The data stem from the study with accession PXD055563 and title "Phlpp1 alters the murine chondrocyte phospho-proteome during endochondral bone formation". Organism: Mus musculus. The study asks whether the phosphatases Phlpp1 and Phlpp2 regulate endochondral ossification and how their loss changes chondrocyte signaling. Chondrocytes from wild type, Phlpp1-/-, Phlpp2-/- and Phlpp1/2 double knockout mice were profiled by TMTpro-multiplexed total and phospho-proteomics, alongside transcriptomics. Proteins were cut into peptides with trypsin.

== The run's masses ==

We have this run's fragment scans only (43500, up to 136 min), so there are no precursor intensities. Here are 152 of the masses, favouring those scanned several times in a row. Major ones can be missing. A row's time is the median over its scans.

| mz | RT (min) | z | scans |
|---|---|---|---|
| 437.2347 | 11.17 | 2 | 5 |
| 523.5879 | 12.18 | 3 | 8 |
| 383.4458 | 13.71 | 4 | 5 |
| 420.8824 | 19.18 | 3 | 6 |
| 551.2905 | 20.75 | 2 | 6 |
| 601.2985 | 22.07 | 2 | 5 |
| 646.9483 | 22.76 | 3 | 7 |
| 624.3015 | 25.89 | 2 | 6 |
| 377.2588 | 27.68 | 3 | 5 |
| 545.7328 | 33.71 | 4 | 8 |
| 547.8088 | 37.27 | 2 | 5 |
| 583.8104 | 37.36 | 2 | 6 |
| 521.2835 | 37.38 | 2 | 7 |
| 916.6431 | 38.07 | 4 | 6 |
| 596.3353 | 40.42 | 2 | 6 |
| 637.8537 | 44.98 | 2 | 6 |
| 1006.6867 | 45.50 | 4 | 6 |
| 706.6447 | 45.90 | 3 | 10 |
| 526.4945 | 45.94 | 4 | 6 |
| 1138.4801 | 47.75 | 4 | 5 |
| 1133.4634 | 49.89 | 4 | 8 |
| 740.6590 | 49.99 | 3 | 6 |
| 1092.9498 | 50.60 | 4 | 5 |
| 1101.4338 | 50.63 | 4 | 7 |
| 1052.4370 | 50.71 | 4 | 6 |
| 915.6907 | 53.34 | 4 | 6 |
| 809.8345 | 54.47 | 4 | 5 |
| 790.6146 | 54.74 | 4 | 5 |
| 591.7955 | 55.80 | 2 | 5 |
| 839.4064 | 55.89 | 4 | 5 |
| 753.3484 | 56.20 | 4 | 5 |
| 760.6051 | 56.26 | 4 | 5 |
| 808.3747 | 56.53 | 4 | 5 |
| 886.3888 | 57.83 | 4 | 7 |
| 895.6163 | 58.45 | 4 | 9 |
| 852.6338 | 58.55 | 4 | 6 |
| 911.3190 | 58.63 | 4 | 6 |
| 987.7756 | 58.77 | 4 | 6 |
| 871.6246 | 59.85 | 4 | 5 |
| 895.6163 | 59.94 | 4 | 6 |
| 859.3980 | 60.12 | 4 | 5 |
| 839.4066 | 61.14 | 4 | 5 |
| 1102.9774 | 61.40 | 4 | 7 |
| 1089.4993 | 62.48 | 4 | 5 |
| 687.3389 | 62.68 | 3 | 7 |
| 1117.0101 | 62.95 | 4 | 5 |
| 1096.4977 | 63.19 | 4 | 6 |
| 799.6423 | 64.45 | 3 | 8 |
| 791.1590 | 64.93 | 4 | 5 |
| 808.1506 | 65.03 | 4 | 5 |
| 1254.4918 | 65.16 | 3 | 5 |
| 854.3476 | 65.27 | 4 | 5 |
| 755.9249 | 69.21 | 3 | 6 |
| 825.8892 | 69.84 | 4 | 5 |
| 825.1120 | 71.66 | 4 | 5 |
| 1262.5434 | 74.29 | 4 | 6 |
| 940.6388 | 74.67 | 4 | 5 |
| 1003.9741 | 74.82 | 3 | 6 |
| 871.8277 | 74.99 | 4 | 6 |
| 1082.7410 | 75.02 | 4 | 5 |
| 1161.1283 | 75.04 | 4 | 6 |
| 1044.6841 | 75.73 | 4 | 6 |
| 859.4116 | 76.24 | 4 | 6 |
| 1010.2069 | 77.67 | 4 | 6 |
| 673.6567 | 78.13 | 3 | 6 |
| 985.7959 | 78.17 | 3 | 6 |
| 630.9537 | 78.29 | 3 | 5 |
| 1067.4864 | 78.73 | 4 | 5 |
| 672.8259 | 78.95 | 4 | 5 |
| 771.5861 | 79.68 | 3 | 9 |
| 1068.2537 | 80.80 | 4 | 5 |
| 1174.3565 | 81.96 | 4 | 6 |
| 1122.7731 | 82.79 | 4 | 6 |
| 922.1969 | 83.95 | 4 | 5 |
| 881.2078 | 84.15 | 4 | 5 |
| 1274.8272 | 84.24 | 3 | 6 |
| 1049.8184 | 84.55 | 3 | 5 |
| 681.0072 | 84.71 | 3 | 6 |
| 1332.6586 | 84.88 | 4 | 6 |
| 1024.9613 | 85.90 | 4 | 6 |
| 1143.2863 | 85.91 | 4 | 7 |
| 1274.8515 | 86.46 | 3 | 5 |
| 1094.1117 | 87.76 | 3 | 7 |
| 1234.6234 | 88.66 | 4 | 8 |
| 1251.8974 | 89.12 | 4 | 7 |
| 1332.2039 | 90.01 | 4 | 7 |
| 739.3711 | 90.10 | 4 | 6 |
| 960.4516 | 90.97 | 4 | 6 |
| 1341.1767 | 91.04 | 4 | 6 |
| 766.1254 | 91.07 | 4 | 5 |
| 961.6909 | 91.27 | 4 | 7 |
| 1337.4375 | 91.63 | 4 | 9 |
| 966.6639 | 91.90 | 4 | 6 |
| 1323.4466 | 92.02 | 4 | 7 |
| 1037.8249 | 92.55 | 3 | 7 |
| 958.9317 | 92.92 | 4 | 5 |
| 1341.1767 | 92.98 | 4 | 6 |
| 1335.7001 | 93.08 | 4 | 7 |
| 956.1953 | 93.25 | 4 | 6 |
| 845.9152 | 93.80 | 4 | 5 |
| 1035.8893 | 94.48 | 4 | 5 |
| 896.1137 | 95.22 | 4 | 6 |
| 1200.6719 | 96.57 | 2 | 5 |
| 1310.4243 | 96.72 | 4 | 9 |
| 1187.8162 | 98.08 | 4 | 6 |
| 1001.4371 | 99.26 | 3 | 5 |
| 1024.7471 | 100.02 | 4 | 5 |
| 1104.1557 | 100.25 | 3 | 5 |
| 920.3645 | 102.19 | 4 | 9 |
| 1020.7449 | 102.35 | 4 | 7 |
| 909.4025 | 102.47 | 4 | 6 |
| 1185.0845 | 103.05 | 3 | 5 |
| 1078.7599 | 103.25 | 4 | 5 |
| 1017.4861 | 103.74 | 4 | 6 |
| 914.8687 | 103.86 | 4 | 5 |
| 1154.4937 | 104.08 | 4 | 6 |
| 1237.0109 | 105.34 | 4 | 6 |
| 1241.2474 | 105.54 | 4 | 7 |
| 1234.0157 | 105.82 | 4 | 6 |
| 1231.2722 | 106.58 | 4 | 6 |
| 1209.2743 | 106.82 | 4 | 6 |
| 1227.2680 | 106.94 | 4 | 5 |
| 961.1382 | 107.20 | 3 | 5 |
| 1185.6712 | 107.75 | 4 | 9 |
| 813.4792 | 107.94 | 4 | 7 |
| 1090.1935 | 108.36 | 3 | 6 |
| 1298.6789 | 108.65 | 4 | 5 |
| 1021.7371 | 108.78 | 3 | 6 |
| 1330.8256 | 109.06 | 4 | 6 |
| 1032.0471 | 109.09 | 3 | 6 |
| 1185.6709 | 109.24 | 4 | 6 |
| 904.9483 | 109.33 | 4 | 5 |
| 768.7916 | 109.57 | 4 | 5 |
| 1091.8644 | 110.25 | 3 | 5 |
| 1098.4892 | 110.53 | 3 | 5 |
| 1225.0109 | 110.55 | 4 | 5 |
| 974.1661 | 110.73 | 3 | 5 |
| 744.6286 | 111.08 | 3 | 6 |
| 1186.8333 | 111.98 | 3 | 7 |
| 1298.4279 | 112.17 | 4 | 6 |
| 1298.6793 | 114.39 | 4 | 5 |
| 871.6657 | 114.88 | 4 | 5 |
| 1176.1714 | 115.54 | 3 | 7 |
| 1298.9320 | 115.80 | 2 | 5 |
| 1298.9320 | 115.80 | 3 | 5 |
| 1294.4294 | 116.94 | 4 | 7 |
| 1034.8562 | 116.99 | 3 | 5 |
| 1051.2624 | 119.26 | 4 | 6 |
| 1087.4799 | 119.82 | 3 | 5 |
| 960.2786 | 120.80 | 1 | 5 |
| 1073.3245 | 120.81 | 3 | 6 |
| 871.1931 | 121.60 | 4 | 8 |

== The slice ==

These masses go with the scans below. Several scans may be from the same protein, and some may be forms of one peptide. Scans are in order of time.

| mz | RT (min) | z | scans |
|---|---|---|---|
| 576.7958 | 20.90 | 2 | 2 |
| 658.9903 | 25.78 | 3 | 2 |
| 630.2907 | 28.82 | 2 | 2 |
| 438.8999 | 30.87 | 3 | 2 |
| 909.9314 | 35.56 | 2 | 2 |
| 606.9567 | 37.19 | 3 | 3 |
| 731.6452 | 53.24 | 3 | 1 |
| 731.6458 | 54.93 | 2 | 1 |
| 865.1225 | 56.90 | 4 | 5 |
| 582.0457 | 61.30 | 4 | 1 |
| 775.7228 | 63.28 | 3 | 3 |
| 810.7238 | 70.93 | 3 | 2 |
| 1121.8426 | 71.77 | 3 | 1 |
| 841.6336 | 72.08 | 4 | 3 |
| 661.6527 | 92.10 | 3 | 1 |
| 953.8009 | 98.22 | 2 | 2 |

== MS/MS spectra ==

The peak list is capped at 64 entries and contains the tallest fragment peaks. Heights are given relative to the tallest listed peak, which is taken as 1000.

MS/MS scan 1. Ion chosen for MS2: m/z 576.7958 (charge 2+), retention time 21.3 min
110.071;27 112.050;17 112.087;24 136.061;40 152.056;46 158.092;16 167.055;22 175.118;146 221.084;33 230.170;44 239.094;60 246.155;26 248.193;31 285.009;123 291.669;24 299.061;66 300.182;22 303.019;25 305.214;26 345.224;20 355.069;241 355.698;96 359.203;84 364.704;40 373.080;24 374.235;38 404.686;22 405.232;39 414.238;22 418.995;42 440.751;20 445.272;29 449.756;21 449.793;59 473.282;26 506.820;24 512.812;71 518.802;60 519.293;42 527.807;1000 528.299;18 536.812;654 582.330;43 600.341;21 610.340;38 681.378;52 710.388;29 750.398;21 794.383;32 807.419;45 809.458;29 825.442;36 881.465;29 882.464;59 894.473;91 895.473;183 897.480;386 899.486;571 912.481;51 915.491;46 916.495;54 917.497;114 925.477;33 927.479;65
Possible identities:
1) [TMTpro]-S[Phospho]AHQVAR, probability 0.99
Peak assignments: y1 at 175.118, y2 at 246.155, y3 at 345.224, y4 at 473.282, y5 at 610.340, y6 at 681.378, b4^2+ at 404.686, y1-17 at 158.092, b2-98 at 445.272, b3-98 at 582.330, b4-98 at 710.388, b4-98^2+ at 355.698, b5-98 at 809.458, b5-98^2+ at 405.232, b6-98^2+ at 440.751, precursor-98^2+ at 527.807, imm H at 110.071, imm R-17 at 112.087, tag ion at 305.214

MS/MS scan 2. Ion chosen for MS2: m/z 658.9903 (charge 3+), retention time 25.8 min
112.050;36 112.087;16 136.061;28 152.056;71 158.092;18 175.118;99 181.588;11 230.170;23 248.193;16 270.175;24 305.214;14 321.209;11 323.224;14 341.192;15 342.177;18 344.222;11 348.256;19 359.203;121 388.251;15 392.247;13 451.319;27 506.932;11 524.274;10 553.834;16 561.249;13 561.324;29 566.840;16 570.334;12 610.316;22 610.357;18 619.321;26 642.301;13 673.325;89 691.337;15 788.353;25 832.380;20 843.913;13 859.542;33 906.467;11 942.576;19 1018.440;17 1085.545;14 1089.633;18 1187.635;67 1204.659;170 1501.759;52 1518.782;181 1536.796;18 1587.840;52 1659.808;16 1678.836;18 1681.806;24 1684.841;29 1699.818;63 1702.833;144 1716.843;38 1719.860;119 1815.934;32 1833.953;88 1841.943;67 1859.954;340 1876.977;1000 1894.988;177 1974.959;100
Possible identities:
1) [TMTpro]-RRLETEDTSGS[Phospho]PSR, probability 0.80
2) [TMTpro]-RRLETEDTS[Phospho]GSPSR, probability 0.05
3) something else, probability 0.15
Peak assignments, taking the likeliest candidate: y1 at 175.118, y3 at 359.203, b4 at 859.542, b6 at 1089.633, b7 at 1204.659, y1-17 at 158.092, y3-18 at 341.192, y3-17 at 342.177, y7-98 at 673.325, y8-98 at 788.353, y10-98 at 1018.440, b5-18 at 942.576, b7-17 at 1187.635, b11-98 at 1518.782, precursor at 1974.959, imm R-17 at 112.087, tag ion at 305.214

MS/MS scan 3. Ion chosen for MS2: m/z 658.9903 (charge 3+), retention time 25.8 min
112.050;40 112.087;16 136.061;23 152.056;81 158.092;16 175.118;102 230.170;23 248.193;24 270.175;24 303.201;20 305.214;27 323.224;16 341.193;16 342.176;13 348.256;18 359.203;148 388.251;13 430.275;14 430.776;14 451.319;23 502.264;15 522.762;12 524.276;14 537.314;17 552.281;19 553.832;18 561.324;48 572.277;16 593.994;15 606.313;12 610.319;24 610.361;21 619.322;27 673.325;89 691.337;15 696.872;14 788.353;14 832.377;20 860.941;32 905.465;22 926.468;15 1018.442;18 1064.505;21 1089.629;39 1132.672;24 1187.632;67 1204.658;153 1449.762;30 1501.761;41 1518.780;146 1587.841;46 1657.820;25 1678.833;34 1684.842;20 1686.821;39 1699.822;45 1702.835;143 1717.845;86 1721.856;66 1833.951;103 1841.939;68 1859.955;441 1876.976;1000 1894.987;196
Possible identities:
1) [TMTpro]-RRLETEDTSGS[Phospho]PSR, probability 0.99
Peak assignments: y1 at 175.118, y3 at 359.203, b4^2+ at 430.275, b6 at 1089.629, b7 at 1204.658, b9^2+ at 696.872, b10 at 1449.762, y1-17 at 158.092, y3-18 at 341.193, y3-17 at 342.176, y6-98 at 572.277, y7-98 at 673.325, y8-98 at 788.353, y10-98 at 1018.442, b7-17 at 1187.632, b11-98 at 1518.780, imm R-17 at 112.087, tag ion at 305.214, b4^2+ isotope at 430.776

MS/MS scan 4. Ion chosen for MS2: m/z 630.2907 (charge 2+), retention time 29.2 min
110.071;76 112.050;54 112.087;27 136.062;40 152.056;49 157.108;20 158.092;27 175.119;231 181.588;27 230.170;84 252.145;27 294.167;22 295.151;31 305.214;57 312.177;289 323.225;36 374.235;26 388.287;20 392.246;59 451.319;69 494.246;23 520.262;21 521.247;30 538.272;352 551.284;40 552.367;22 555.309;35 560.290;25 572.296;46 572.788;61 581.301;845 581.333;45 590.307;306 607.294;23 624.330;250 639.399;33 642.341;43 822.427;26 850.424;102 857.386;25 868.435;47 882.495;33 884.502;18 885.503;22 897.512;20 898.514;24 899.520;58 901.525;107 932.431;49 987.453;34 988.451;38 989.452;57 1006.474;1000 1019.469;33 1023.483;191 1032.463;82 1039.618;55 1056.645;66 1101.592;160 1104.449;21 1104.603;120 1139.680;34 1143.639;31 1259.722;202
Possible identities:
1) [TMTpro]-SYS[Phospho]PEHR, probability 0.99
Peak assignments: y1 at 175.119, y2 at 312.177, y4 at 538.272, b1 at 392.246, b2 at 555.309, y1-18 at 157.108, y1-17 at 158.092, y2-18 at 294.167, y2-17 at 295.151, y4-18 at 520.262, y4-17 at 521.247, y5-98 at 607.294, b3-98 at 624.330, b5-98 at 850.424, b6-98^2+ at 494.246, precursor-98^2+ at 581.301, imm H at 110.071, imm R-17 at 112.087, tag ion at 305.214

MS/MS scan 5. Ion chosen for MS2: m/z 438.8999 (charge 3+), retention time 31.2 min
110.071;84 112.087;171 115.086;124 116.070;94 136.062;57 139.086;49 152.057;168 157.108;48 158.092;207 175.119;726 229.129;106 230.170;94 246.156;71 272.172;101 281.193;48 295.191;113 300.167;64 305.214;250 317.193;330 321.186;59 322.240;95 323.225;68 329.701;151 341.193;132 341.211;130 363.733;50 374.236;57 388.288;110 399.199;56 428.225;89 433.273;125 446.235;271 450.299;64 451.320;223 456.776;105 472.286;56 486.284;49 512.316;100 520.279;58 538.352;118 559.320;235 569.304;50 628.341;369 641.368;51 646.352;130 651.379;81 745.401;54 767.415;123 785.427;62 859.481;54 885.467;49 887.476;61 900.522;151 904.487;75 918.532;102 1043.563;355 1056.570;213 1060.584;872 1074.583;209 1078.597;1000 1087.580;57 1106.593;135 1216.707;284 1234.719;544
Possible identities:
1) [TMTpro]-QRS[Phospho]LEAAR, probability 0.99
Peak assignments: y1 at 175.119, y2 at 246.156, y3 at 317.193, y4 at 446.235, y5 at 559.320, b1 at 433.273, b2^2+ at 295.191, y1-18 at 157.108, y1-17 at 158.092, y2-17 at 229.129, y3-17 at 300.167, y4-18 at 428.225, y6-98 at 628.341, b3-98^2+ at 329.701, b5-98 at 900.522, b6-98^2+ at 486.284, imm R-17 at 112.087, tag ion at 305.214

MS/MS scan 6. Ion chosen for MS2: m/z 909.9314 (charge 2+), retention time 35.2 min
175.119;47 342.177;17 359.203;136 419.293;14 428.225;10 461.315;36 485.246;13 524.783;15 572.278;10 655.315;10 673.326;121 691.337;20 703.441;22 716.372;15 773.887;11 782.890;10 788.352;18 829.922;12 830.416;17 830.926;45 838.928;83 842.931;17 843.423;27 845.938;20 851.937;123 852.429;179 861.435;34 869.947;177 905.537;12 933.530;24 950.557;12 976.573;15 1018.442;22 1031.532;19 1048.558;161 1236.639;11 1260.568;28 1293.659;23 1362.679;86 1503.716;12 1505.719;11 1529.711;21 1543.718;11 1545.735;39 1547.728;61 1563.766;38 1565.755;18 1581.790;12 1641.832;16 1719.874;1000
Against scan 3, this peptide measures about 156.10 Da lighter. The peaks in common include scan 3's y1 and y3. Shifted by that mass: scan 3's b6 to 933.530 (b5 here), b7 to 1048.558 (b6 here), b10 to 1293.659 (b9 here).
Possible identities:
1) [TMTpro]-RLETEDTSGS[Phospho]PSR, probability 0.99
Peak assignments: y1 at 175.119, y3 at 359.203, b1 at 461.315, b3 at 703.441, b5 at 933.530, b6 at 1048.558, b6^2+ at 524.783, b8 at 1236.639, b9 at 1293.659, y3-17 at 342.177, y4-98 at 428.225, y5-98 at 485.246, y6-98 at 572.278, y7-98 at 673.326, y8-98 at 788.352, y10-98 at 1018.442, y12-98 at 1260.568, b6-17 at 1031.532, b10-98 at 1362.679, b12-98^2+ at 773.887, a5 at 905.537

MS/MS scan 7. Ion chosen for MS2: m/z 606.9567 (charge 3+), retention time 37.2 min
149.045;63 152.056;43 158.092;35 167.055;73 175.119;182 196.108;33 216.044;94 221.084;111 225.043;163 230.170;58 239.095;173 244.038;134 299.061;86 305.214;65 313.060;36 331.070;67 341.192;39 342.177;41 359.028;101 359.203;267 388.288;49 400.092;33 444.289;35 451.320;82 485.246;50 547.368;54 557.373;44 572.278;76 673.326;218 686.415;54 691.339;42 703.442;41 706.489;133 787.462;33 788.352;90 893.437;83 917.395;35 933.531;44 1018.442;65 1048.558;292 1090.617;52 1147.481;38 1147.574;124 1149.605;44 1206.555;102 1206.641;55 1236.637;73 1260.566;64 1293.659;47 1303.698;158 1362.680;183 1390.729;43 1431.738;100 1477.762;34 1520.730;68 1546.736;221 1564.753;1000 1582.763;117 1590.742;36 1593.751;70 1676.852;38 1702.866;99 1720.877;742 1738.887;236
The same neutral mass as scan 6, at another charge, but 2 min later. Recurring here: that scan's b3, b5, b6, b8, b9, y1 and y3.
Possible identities:
1) [TMTpro]-RLETEDTSGS[Phospho]PSR, probability 0.99
Peak assignments: y1 at 175.119, y3 at 359.203, b3 at 703.442, b5 at 933.531, b6 at 1048.558, b7 at 1149.605, b8 at 1236.637, b9 at 1293.659, y1-17 at 158.092, y3-18 at 341.192, y3-17 at 342.177, y5-98 at 485.246, y6-98 at 572.278, y7-98 at 673.326, y8-98 at 788.352, y9-98 at 917.395, y10-98 at 1018.442, y11-98 at 1147.481, y12-98 at 1260.566, b2-17 at 557.373, b3-17 at 686.415, b4-17 at 787.462, b10-98 at 1362.680, tag ion at 305.214

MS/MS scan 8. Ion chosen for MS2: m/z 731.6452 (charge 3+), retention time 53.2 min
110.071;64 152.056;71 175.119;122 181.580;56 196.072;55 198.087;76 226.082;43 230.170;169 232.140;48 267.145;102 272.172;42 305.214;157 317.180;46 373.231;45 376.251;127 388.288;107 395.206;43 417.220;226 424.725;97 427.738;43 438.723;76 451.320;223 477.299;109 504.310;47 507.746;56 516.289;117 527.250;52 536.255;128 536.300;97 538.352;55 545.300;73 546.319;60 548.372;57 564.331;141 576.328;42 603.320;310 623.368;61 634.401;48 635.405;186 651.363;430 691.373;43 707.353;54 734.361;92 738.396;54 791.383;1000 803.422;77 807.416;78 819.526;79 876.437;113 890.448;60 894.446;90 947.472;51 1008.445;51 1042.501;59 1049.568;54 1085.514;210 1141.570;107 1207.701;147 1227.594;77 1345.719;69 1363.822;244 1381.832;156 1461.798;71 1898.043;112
Possible identities:
1) [TMTpro]-ATSSSS[Phospho]SSS[Phospho]GVGMSVGQGR, probability 0.25
2) [TMTpro]-ATSSSS[Phospho]SS[Phospho]SGVGMSVGQGR, probability 0.20
3) [TMTpro]-ATSSSSS[Phospho]S[Phospho]SGVGMSVGQGR, probability 0.15
4) [TMTpro]-ATSSSSS[Phospho]SS[Phospho]GVGMSVGQGR, probability 0.15
5) something else, probability 0.25
Peak assignments, taking the likeliest candidate: y1 at 175.119, y2 at 232.140, y4 at 417.220, y5 at 516.289, y6 at 603.320, y7 at 734.361, y8 at 791.383, y9 at 890.448, y10 at 947.472, b1 at 376.251, b2 at 477.299, b3 at 564.331, b4 at 651.363, b5 at 738.396, b3-18 at 546.319, b6-98 at 807.416, b7-98 at 894.446, a4 at 623.368, tag ion at 305.214

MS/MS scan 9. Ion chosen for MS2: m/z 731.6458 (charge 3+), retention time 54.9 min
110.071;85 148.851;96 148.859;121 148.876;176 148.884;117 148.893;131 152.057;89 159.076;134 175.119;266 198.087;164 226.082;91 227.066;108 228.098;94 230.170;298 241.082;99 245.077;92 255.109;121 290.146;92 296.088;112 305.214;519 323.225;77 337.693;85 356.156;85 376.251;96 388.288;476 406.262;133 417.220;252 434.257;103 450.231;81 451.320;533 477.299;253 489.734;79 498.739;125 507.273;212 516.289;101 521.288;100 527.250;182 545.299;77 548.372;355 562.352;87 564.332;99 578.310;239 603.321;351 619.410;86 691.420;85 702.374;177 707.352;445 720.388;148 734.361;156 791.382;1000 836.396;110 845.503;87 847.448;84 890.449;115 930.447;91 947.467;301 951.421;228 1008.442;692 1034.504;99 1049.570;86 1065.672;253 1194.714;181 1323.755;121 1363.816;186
Possible identities:
1) [TMTpro]-ATSS[Phospho]SSS[Phospho]SSGVGMSVGQGR, probability 0.20
2) [TMTpro]-ATSS[Phospho]SS[Phospho]SSSGVGMSVGQGR, probability 0.15
3) [TMTpro]-ATSS[Phospho]SSSS[Phospho]SGVGMSVGQGR, probability 0.10
4) [TMTpro]-ATSSS[Phospho]S[Phospho]SSSGVGMSVGQGR, probability 0.10
5) something else, probability 0.45
Peak assignments, taking the likeliest candidate: y1 at 175.119, y4 at 417.220, y5 at 516.289, y6 at 603.321, y7 at 734.361, y8 at 791.382, y9 at 890.449, y10 at 947.467, y11 at 1034.504, b1 at 376.251, b2 at 477.299, b3 at 564.332, y10-17 at 930.447, b5-98 at 720.388, tag ion at 305.214

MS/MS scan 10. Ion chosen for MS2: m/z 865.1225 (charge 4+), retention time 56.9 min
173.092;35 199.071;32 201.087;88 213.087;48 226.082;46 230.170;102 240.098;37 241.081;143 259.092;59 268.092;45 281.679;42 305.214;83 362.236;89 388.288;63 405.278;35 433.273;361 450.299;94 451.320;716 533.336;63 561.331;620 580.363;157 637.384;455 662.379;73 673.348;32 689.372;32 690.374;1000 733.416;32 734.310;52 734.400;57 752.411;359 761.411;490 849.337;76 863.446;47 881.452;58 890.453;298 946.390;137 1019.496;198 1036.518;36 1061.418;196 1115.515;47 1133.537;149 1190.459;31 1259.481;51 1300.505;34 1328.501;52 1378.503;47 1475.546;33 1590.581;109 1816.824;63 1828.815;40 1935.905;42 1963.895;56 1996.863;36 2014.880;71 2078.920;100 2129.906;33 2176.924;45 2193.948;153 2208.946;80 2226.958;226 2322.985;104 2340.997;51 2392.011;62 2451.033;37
Possible identities:
1) [TMTpro]-GAQEAEENPDADREFDDES[Phospho]SEDGEK[TMTpro], probability 0.60
2) [TMTpro]-GAQEAEENPDADREFDDESS[Phospho]EDGEK[TMTpro], probability 0.35
Peak assignments, taking the likeliest candidate: y1 at 451.320, y2 at 580.363, y3 at 637.384, y4 at 752.411, y5 at 881.452, b1 at 362.236, b2 at 433.273, b3 at 561.331, b4 at 690.374, b5 at 761.411, b6 at 890.453, b7 at 1019.496, b8 at 1133.537, b14 at 1816.824, b15 at 1963.895, b16 at 2078.920, b17 at 2193.948, b18 at 2322.985, y2-18^2+ at 281.679, y4-18 at 734.400, y5-18 at 863.446, y13-98 at 1828.815, y15-98 at 2014.880, y16-98 at 2129.906, y17-98 at 2226.958, y18-98 at 2340.997, b4-17 at 673.348, b17-17 at 2176.924, b19-98 at 2392.011, a2 at 405.278, a3 at 533.336, a4 at 662.379, a5 at 733.416, a15 at 1935.905, internal-EA-28 at 173.092, internal-EA at 201.087, internal-PD at 213.087, internal-EE-18 at 241.081, internal-EE at 259.092, tag ion at 305.214

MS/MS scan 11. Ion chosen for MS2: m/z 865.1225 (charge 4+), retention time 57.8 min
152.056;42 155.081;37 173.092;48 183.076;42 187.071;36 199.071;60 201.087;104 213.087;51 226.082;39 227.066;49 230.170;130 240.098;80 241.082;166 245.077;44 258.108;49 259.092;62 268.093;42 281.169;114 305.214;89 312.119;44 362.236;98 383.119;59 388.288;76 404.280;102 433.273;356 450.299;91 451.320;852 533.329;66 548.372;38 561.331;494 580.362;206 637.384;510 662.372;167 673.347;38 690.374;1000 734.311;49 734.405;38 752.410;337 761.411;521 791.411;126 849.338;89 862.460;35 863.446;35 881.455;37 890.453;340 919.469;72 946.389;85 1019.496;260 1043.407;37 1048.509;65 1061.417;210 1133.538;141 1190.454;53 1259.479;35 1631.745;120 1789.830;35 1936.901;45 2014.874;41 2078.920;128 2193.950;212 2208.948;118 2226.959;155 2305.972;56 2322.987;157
Possible identities:
1) [TMTpro]-GAQEAEENPDADREFDDESS[Phospho]EDGEK[TMTpro], probability 0.55
2) [TMTpro]-GAQEAEENPDADREFDDES[Phospho]SEDGEK[TMTpro], probability 0.45
Peak assignments, taking the likeliest candidate: y1 at 451.320, y2 at 580.362, y3 at 637.384, y4 at 752.410, y5 at 881.455, b1 at 362.236, b2 at 433.273, b3 at 561.331, b4 at 690.374, b5 at 761.411, b6 at 890.453, b7 at 1019.496, b8 at 1133.538, b16 at 2078.920, b17 at 2193.950, b18 at 2322.987, y4-18 at 734.405, y5-18 at 863.446, y15-98 at 2014.874, y17-98 at 2226.959, b4-17 at 673.347, b18-17 at 2305.972, a6 at 862.460, internal-EA-28 at 173.092, internal-EA-18 at 183.076, internal-DA at 187.071, internal-EA at 201.087, internal-PD at 213.087, internal-DE-18 at 227.066, internal-QE-18 at 240.098, internal-EE-18 at 241.082, internal-DE at 245.077, internal-QE at 258.108, internal-EE at 259.092, tag ion at 305.214

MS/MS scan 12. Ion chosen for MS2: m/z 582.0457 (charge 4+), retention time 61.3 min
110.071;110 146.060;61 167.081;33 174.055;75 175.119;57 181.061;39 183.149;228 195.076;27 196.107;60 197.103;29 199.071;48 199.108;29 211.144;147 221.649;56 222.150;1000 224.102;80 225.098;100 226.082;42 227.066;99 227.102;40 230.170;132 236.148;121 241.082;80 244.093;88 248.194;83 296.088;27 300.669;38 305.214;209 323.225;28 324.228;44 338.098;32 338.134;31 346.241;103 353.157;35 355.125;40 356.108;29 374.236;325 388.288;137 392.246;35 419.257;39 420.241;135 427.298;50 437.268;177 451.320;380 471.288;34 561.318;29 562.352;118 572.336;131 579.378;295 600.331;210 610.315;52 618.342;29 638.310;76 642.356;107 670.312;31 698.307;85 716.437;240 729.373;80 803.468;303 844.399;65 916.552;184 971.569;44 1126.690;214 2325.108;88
Possible identities:
1) [TMTpro]-S[Phospho]PEEDQEPIISHQK[TMTpro], probability 0.99
Peak assignments: y1 at 451.320, y2 at 579.378, y3 at 716.437, y4 at 803.468, y5 at 916.552, y7 at 1126.690, b3 at 698.307, y2-17 at 562.352, b2-98 at 471.288, b3-98 at 600.331, b4-98 at 729.373, b5-98 at 844.399, a3 at 670.312, internal-PII at 324.228, internal-SHQ at 353.157, imm H at 110.071, tag ion at 305.214

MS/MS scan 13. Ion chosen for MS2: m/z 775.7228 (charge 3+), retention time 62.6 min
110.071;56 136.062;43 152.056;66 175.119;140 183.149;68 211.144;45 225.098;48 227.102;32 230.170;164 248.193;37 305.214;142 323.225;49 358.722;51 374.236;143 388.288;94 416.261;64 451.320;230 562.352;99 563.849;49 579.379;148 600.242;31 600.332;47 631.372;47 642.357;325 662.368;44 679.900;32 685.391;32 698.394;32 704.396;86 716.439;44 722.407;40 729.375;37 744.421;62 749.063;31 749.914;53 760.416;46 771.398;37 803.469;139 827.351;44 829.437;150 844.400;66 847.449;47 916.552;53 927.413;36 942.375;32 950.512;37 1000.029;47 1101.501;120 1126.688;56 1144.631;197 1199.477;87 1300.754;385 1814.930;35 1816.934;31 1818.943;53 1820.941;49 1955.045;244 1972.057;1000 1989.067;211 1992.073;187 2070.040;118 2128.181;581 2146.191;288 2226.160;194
Same neutral mass as scan 12, in a different charge state. The peaks in common include scan 12's y1, y2, y3, y4, y5 and y7.
Possible identities:
1) [TMTpro]-S[Phospho]PEEDQEPIISHQK[TMTpro], probability 0.99
Peak assignments: y1 at 451.320, y2 at 579.379, y3 at 716.439, y3^2+ at 358.722, y4 at 803.469, y5 at 916.552, y7 at 1126.688, y7^2+ at 563.849, y10^2+ at 749.914, b4 at 827.351, b5 at 942.375, b7 at 1199.477, y2-17 at 562.352, b3-98 at 600.332, b4-98 at 729.375, b5-98 at 844.400, b7-98 at 1101.501, imm H at 110.071, tag ion at 305.214

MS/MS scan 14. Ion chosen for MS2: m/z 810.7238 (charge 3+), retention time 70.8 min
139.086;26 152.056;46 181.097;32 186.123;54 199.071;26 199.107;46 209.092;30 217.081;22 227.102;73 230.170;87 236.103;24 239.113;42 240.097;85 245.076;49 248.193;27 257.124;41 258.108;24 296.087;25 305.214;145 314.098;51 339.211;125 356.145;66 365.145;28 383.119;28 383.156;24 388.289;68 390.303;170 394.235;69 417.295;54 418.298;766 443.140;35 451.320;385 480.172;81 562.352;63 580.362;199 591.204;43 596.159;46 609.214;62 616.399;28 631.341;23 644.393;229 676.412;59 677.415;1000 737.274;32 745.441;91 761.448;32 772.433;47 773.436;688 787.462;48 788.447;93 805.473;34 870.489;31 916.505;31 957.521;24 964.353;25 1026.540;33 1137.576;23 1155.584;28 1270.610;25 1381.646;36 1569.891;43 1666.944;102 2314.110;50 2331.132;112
Possible identities:
1) [TMTpro]-LPEEPSS[Phospho]EDEQQPEK[TMTpro], probability 0.95
Peak assignments: y1 at 451.320, y2 at 580.362, y3 at 677.415, y3^2+ at 339.211, y4 at 805.473, b1 at 418.298, b3 at 644.393, b4 at 773.436, b5 at 870.489, b6 at 957.521, y2-18 at 562.352, y4-18 at 787.462, y4-17 at 788.447, y4-18^2+ at 394.235, y5-17 at 916.505, b7-98 at 1026.540, b8-98 at 1155.584, b9-98 at 1270.610, a1 at 390.303, a3 at 616.399, a4 at 745.441, internal-PE-28 at 199.107, internal-PE-18 at 209.092, internal-ED-28 at 217.081, internal-PE at 227.102, internal-EQ-18 at 240.097, internal-ED at 245.076, internal-QQ at 257.124, internal-EQ at 258.108, internal-PEE at 356.145, internal-PSS[Phospho]ED at 596.159, tag ion at 305.214

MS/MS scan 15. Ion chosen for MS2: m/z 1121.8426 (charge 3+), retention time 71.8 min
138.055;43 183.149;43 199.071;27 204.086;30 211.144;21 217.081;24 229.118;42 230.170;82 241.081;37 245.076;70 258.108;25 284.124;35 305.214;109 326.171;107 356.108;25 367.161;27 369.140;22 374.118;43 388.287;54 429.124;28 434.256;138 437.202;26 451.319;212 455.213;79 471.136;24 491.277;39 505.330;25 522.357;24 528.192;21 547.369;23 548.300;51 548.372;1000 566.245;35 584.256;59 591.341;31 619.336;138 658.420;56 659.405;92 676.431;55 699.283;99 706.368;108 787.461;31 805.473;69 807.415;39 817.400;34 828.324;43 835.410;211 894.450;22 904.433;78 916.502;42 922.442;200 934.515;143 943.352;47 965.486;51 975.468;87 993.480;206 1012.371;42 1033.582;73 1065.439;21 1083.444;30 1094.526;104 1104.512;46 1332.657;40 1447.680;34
Possible identities:
1) [TMTpro]-EGGASESAEPLDEEDEDS[Phospho]VVEEQPK[TMTpro], probability 0.99
Peak assignments: y1 at 451.319, y2 at 548.372, y3 at 676.431, y4 at 805.473, y5 at 934.515, y6 at 1033.582, b1 at 434.256, b2 at 491.277, b3 at 548.300, b4 at 619.336, b5 at 706.368, b6 at 835.410, b7 at 922.442, b8 at 993.480, b11 at 1332.657, b12 at 1447.680, y3-18 at 658.420, y3-17 at 659.405, y4-18 at 787.461, y5-18 at 916.502, b6-18 at 817.400, b7-18 at 904.433, b8-18 at 975.468, b9-18 at 1104.512, a4 at 591.341, a6 at 807.415, a7 at 894.450, a8 at 965.486, internal-PL-28 at 183.149, internal-SE-18 at 199.071, internal-PL at 211.144, internal-SE at 217.081, internal-LD at 229.118, internal-DE at 245.076, internal-EQ at 258.108, internal-PLD at 326.171, internal-DEE-18 at 356.108, internal-DEE at 374.118, internal-EPLD at 455.213, internal-PLDEE at 584.256, internal-PLDEED at 699.283, tag ion at 305.214

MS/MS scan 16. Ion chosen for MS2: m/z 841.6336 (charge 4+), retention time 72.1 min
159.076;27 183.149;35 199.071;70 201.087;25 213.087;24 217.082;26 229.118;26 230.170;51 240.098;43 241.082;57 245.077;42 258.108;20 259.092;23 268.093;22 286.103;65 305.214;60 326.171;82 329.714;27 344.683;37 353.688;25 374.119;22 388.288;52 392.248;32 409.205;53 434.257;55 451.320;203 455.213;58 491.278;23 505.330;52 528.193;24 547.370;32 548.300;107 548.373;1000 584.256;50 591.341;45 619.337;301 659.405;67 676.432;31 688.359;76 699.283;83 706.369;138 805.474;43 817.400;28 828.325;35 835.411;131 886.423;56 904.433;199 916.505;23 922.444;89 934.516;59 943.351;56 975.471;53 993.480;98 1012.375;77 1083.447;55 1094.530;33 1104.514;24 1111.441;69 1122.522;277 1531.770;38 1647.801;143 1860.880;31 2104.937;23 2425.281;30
Same neutral mass as scan 15, in a different charge state and at about the same time. Recurring here: scan 15's b6, b7, b8, y1, y2, y3, y4 and y5.
Possible identities:
1) [TMTpro]-EGGASESAEPLDEEDEDS[Phospho]VVEEQPK[TMTpro], probability 0.99
Peak assignments: y1 at 451.320, y2 at 548.373, y3 at 676.432, y4 at 805.474, y5 at 934.516, b1 at 434.257, b2 at 491.278, b3 at 548.300, b4 at 619.337, b5 at 706.369, b6 at 835.411, b7 at 922.444, b8 at 993.480, b9 at 1122.522, y3-17 at 659.405, y5-18 at 916.505, b5-18 at 688.359, b6-18 at 817.400, b7-18 at 904.433, b8-18 at 975.471, b9-18 at 1104.514, a4 at 591.341, a9 at 1094.530, internal-AS at 159.076, internal-SE-18 at 199.071, internal-AE at 201.087, internal-SE at 217.082, internal-LD at 229.118, internal-EQ-18 at 240.098, internal-EE-18 at 241.082, internal-DE at 245.077, internal-EQ at 258.108, internal-EE at 259.092, internal-PLD at 326.171, internal-DEE at 374.119, internal-EPLD at 455.213, internal-PLDEE at 584.256, internal-PLDEED at 699.283, tag ion at 305.214

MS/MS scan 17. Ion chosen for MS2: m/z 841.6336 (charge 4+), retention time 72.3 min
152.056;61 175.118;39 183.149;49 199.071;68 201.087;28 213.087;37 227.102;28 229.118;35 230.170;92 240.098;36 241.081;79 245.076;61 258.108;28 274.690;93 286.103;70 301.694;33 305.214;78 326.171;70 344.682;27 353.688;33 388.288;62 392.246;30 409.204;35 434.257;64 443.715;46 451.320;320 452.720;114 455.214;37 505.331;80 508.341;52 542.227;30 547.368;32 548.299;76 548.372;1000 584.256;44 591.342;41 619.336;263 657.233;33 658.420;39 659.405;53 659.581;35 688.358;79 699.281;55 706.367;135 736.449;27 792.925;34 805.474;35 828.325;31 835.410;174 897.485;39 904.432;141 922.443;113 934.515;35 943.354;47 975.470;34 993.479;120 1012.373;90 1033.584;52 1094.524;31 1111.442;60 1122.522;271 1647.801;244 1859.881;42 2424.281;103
Same precursor as scan 16 and at about the same time. Recurring here: scan 16's b6, b7, b8, b9, y1, y2, y4 and y5.
Possible identities:
1) [TMTpro]-EGGASESAEPLDEEDEDS[Phospho]VVEEQPK[TMTpro], probability 0.99
Peak assignments: y1 at 451.320, y2 at 548.372, y2^2+ at 274.690, y4 at 805.474, y5 at 934.515, y6 at 1033.584, b1 at 434.257, b3 at 548.299, b4 at 619.336, b5 at 706.367, b6 at 835.410, b7 at 922.443, b8 at 993.479, b9 at 1122.522, y3-18 at 658.420, y3-17 at 659.405, b5-18 at 688.358, b7-18 at 904.432, b8-18 at 975.470, a4 at 591.342, a9 at 1094.524, internal-AE at 201.087, internal-EP at 227.102, internal-LD at 229.118, internal-EQ-18 at 240.098, internal-DE at 245.076, internal-EQ at 258.108, internal-PLD at 326.171, internal-EPLD at 455.214, internal-PLDEE at 584.256, internal-PLDEED at 699.281, tag ion at 305.214

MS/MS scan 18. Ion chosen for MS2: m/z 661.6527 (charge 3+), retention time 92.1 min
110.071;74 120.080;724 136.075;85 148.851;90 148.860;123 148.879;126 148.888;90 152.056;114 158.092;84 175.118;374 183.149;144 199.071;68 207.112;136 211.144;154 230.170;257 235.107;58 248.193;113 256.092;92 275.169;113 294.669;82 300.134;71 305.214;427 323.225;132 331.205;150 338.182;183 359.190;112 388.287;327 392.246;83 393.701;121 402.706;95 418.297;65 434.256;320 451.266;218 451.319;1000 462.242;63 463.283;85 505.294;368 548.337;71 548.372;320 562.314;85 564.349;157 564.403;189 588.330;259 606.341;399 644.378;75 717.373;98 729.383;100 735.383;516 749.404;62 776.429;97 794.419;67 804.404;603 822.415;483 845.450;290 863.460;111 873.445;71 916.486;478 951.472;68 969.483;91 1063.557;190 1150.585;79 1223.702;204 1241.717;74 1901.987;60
Possible identities:
1) [TMTpro]-EATESFAS[Phospho]DPILYR, probability 0.99
Peak assignments: y1 at 175.118, y2 at 338.182, y3 at 451.266, y4 at 564.349, y5^2+ at 331.205, y6 at 776.429, b1 at 434.256, b2 at 505.294, b3 at 606.341, b4 at 735.383, b5 at 822.415, b6 at 969.483, y1-17 at 158.092, y5-17 at 644.378, y7-98 at 845.450, y8-98 at 916.486, y9-98 at 1063.557, y10-98 at 1150.585, b3-18 at 588.330, b4-18 at 717.373, b5-18 at 804.404, b6-18 at 951.472, a5 at 794.419, internal-PI-28 at 183.149, internal-SF-28 at 207.112, internal-PI at 211.144, internal-SF at 235.107, imm F at 120.080, imm Y at 136.075, tag ion at 305.214

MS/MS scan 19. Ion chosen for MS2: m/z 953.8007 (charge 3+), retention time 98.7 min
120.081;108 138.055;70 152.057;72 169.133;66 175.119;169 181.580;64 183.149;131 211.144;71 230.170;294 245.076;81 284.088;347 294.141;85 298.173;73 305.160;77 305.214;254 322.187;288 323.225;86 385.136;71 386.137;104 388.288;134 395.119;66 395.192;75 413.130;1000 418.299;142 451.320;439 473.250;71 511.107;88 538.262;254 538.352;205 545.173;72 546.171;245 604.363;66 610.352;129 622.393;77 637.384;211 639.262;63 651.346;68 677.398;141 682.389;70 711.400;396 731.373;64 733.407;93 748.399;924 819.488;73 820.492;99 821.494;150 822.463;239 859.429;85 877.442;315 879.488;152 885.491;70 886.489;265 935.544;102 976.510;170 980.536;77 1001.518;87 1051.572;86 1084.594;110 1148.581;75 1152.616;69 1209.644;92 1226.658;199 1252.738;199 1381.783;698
Possible identities:
1) [TMTpro]-SAFTPATATGSS[Phospho]PS[Phospho]PVLGQGEK[TMTpro] selected as M+1, probability 0.65
2) [TMTpro]-SAFTPATATGS[Phospho]S[Phospho]PSPVLGQGEK[TMTpro] selected as M+1, probability 0.20
3) [TMTpro]-SAFTPATATGS[Phospho]SPS[Phospho]PVLGQGEK[TMTpro] selected as M+1, probability 0.15
Peak assignments, taking the likeliest candidate: y1 at 451.320, y3 at 637.384, y5 at 822.463, y6 at 935.544, b3 at 610.352, b4 at 711.400, b6 at 879.488, b7 at 980.536, b8 at 1051.572, b9 at 1152.616, b10 at 1209.644, imm F at 120.081, tag ion at 305.214

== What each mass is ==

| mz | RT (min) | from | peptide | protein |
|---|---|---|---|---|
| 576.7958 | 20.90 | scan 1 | [TMTpro]-S[Phospho]AHQVAR | Pkm |
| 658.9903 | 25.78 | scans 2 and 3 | [TMTpro]-RRLETEDTSGS[Phospho]PSR | Lmnb2 |
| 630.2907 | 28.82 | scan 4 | [TMTpro]-SYS[Phospho]PEHR | Eloa |
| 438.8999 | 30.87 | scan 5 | [TMTpro]-QRS[Phospho]LEAAR | Itsn1 |
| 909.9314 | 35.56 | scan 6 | [TMTpro]-RLETEDTSGS[Phospho]PSR | Lmnb2 |
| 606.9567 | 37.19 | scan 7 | [TMTpro]-RLETEDTSGS[Phospho]PSR | Lmnb2 |
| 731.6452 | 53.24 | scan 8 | [TMTpro]-ATSSSS[Phospho]SSS[Phospho]GVGMSVGQGR (only a guess) | Lmnb2, if the peptide is right |
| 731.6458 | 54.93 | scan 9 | [TMTpro]-ATSS[Phospho]SSS[Phospho]SSGVGMSVGQGR (only a guess) | Lmnb2, if the peptide is right |
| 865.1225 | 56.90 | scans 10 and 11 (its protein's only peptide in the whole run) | [TMTpro]-GAQEAEENPDADREFDDES[Phospho]SEDGEK[TMTpro] (site uncertain) | Nsrp1 (rests on one peptide) |
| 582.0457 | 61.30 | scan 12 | [TMTpro]-S[Phospho]PEEDQEPIISHQK[TMTpro] | Eloa |
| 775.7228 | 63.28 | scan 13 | [TMTpro]-S[Phospho]PEEDQEPIISHQK[TMTpro] | Eloa |
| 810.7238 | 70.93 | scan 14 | [TMTpro]-LPEEPSS[Phospho]EDEQQPEK[TMTpro] | Itsn1 |
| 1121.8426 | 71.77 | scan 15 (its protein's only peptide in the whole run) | [TMTpro]-EGGASESAEPLDEEDEDS[Phospho]VVEEQPK[TMTpro] | Lcor (rests on one peptide) |
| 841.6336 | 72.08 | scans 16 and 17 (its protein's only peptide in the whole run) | [TMTpro]-EGGASESAEPLDEEDEDS[Phospho]VVEEQPK[TMTpro] | Lcor (rests on one peptide) |
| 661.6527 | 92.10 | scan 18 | [TMTpro]-EATESFAS[Phospho]DPILYR | Pkm |
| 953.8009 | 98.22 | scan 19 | [TMTpro]-SAFTPATATGSS[Phospho]PS[Phospho]PVLGQGEK[TMTpro] selected as M+1 (site uncertain) | Itsn1 |

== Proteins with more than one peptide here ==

- Scans 1 and 18: 2 peptides of Pyruvate kinase PKM (Pkm, P52480). These scans cover residues 93-106 and 437-443 of its 531 residues.
- Scans 2, 3, 6 and 7: 2 peptides of Lamin-B2 (Lmnb2, P21619). These scans cover residues 417-430 of its 596 residues. Scans 8 and 9 may belong here too.
- Scans 4, 12 and 13: 2 peptides of Elongin-A (Eloa, Q8CB77). These scans cover residues 123-129 and 195-208 of its 773 residues.
- Scans 5, 14 and 19: 3 peptides of Intersectin-1 (Itsn1, Q9Z0R4). These scans cover residues 329-343, 621-628 and 884-905 of its 1714 residues.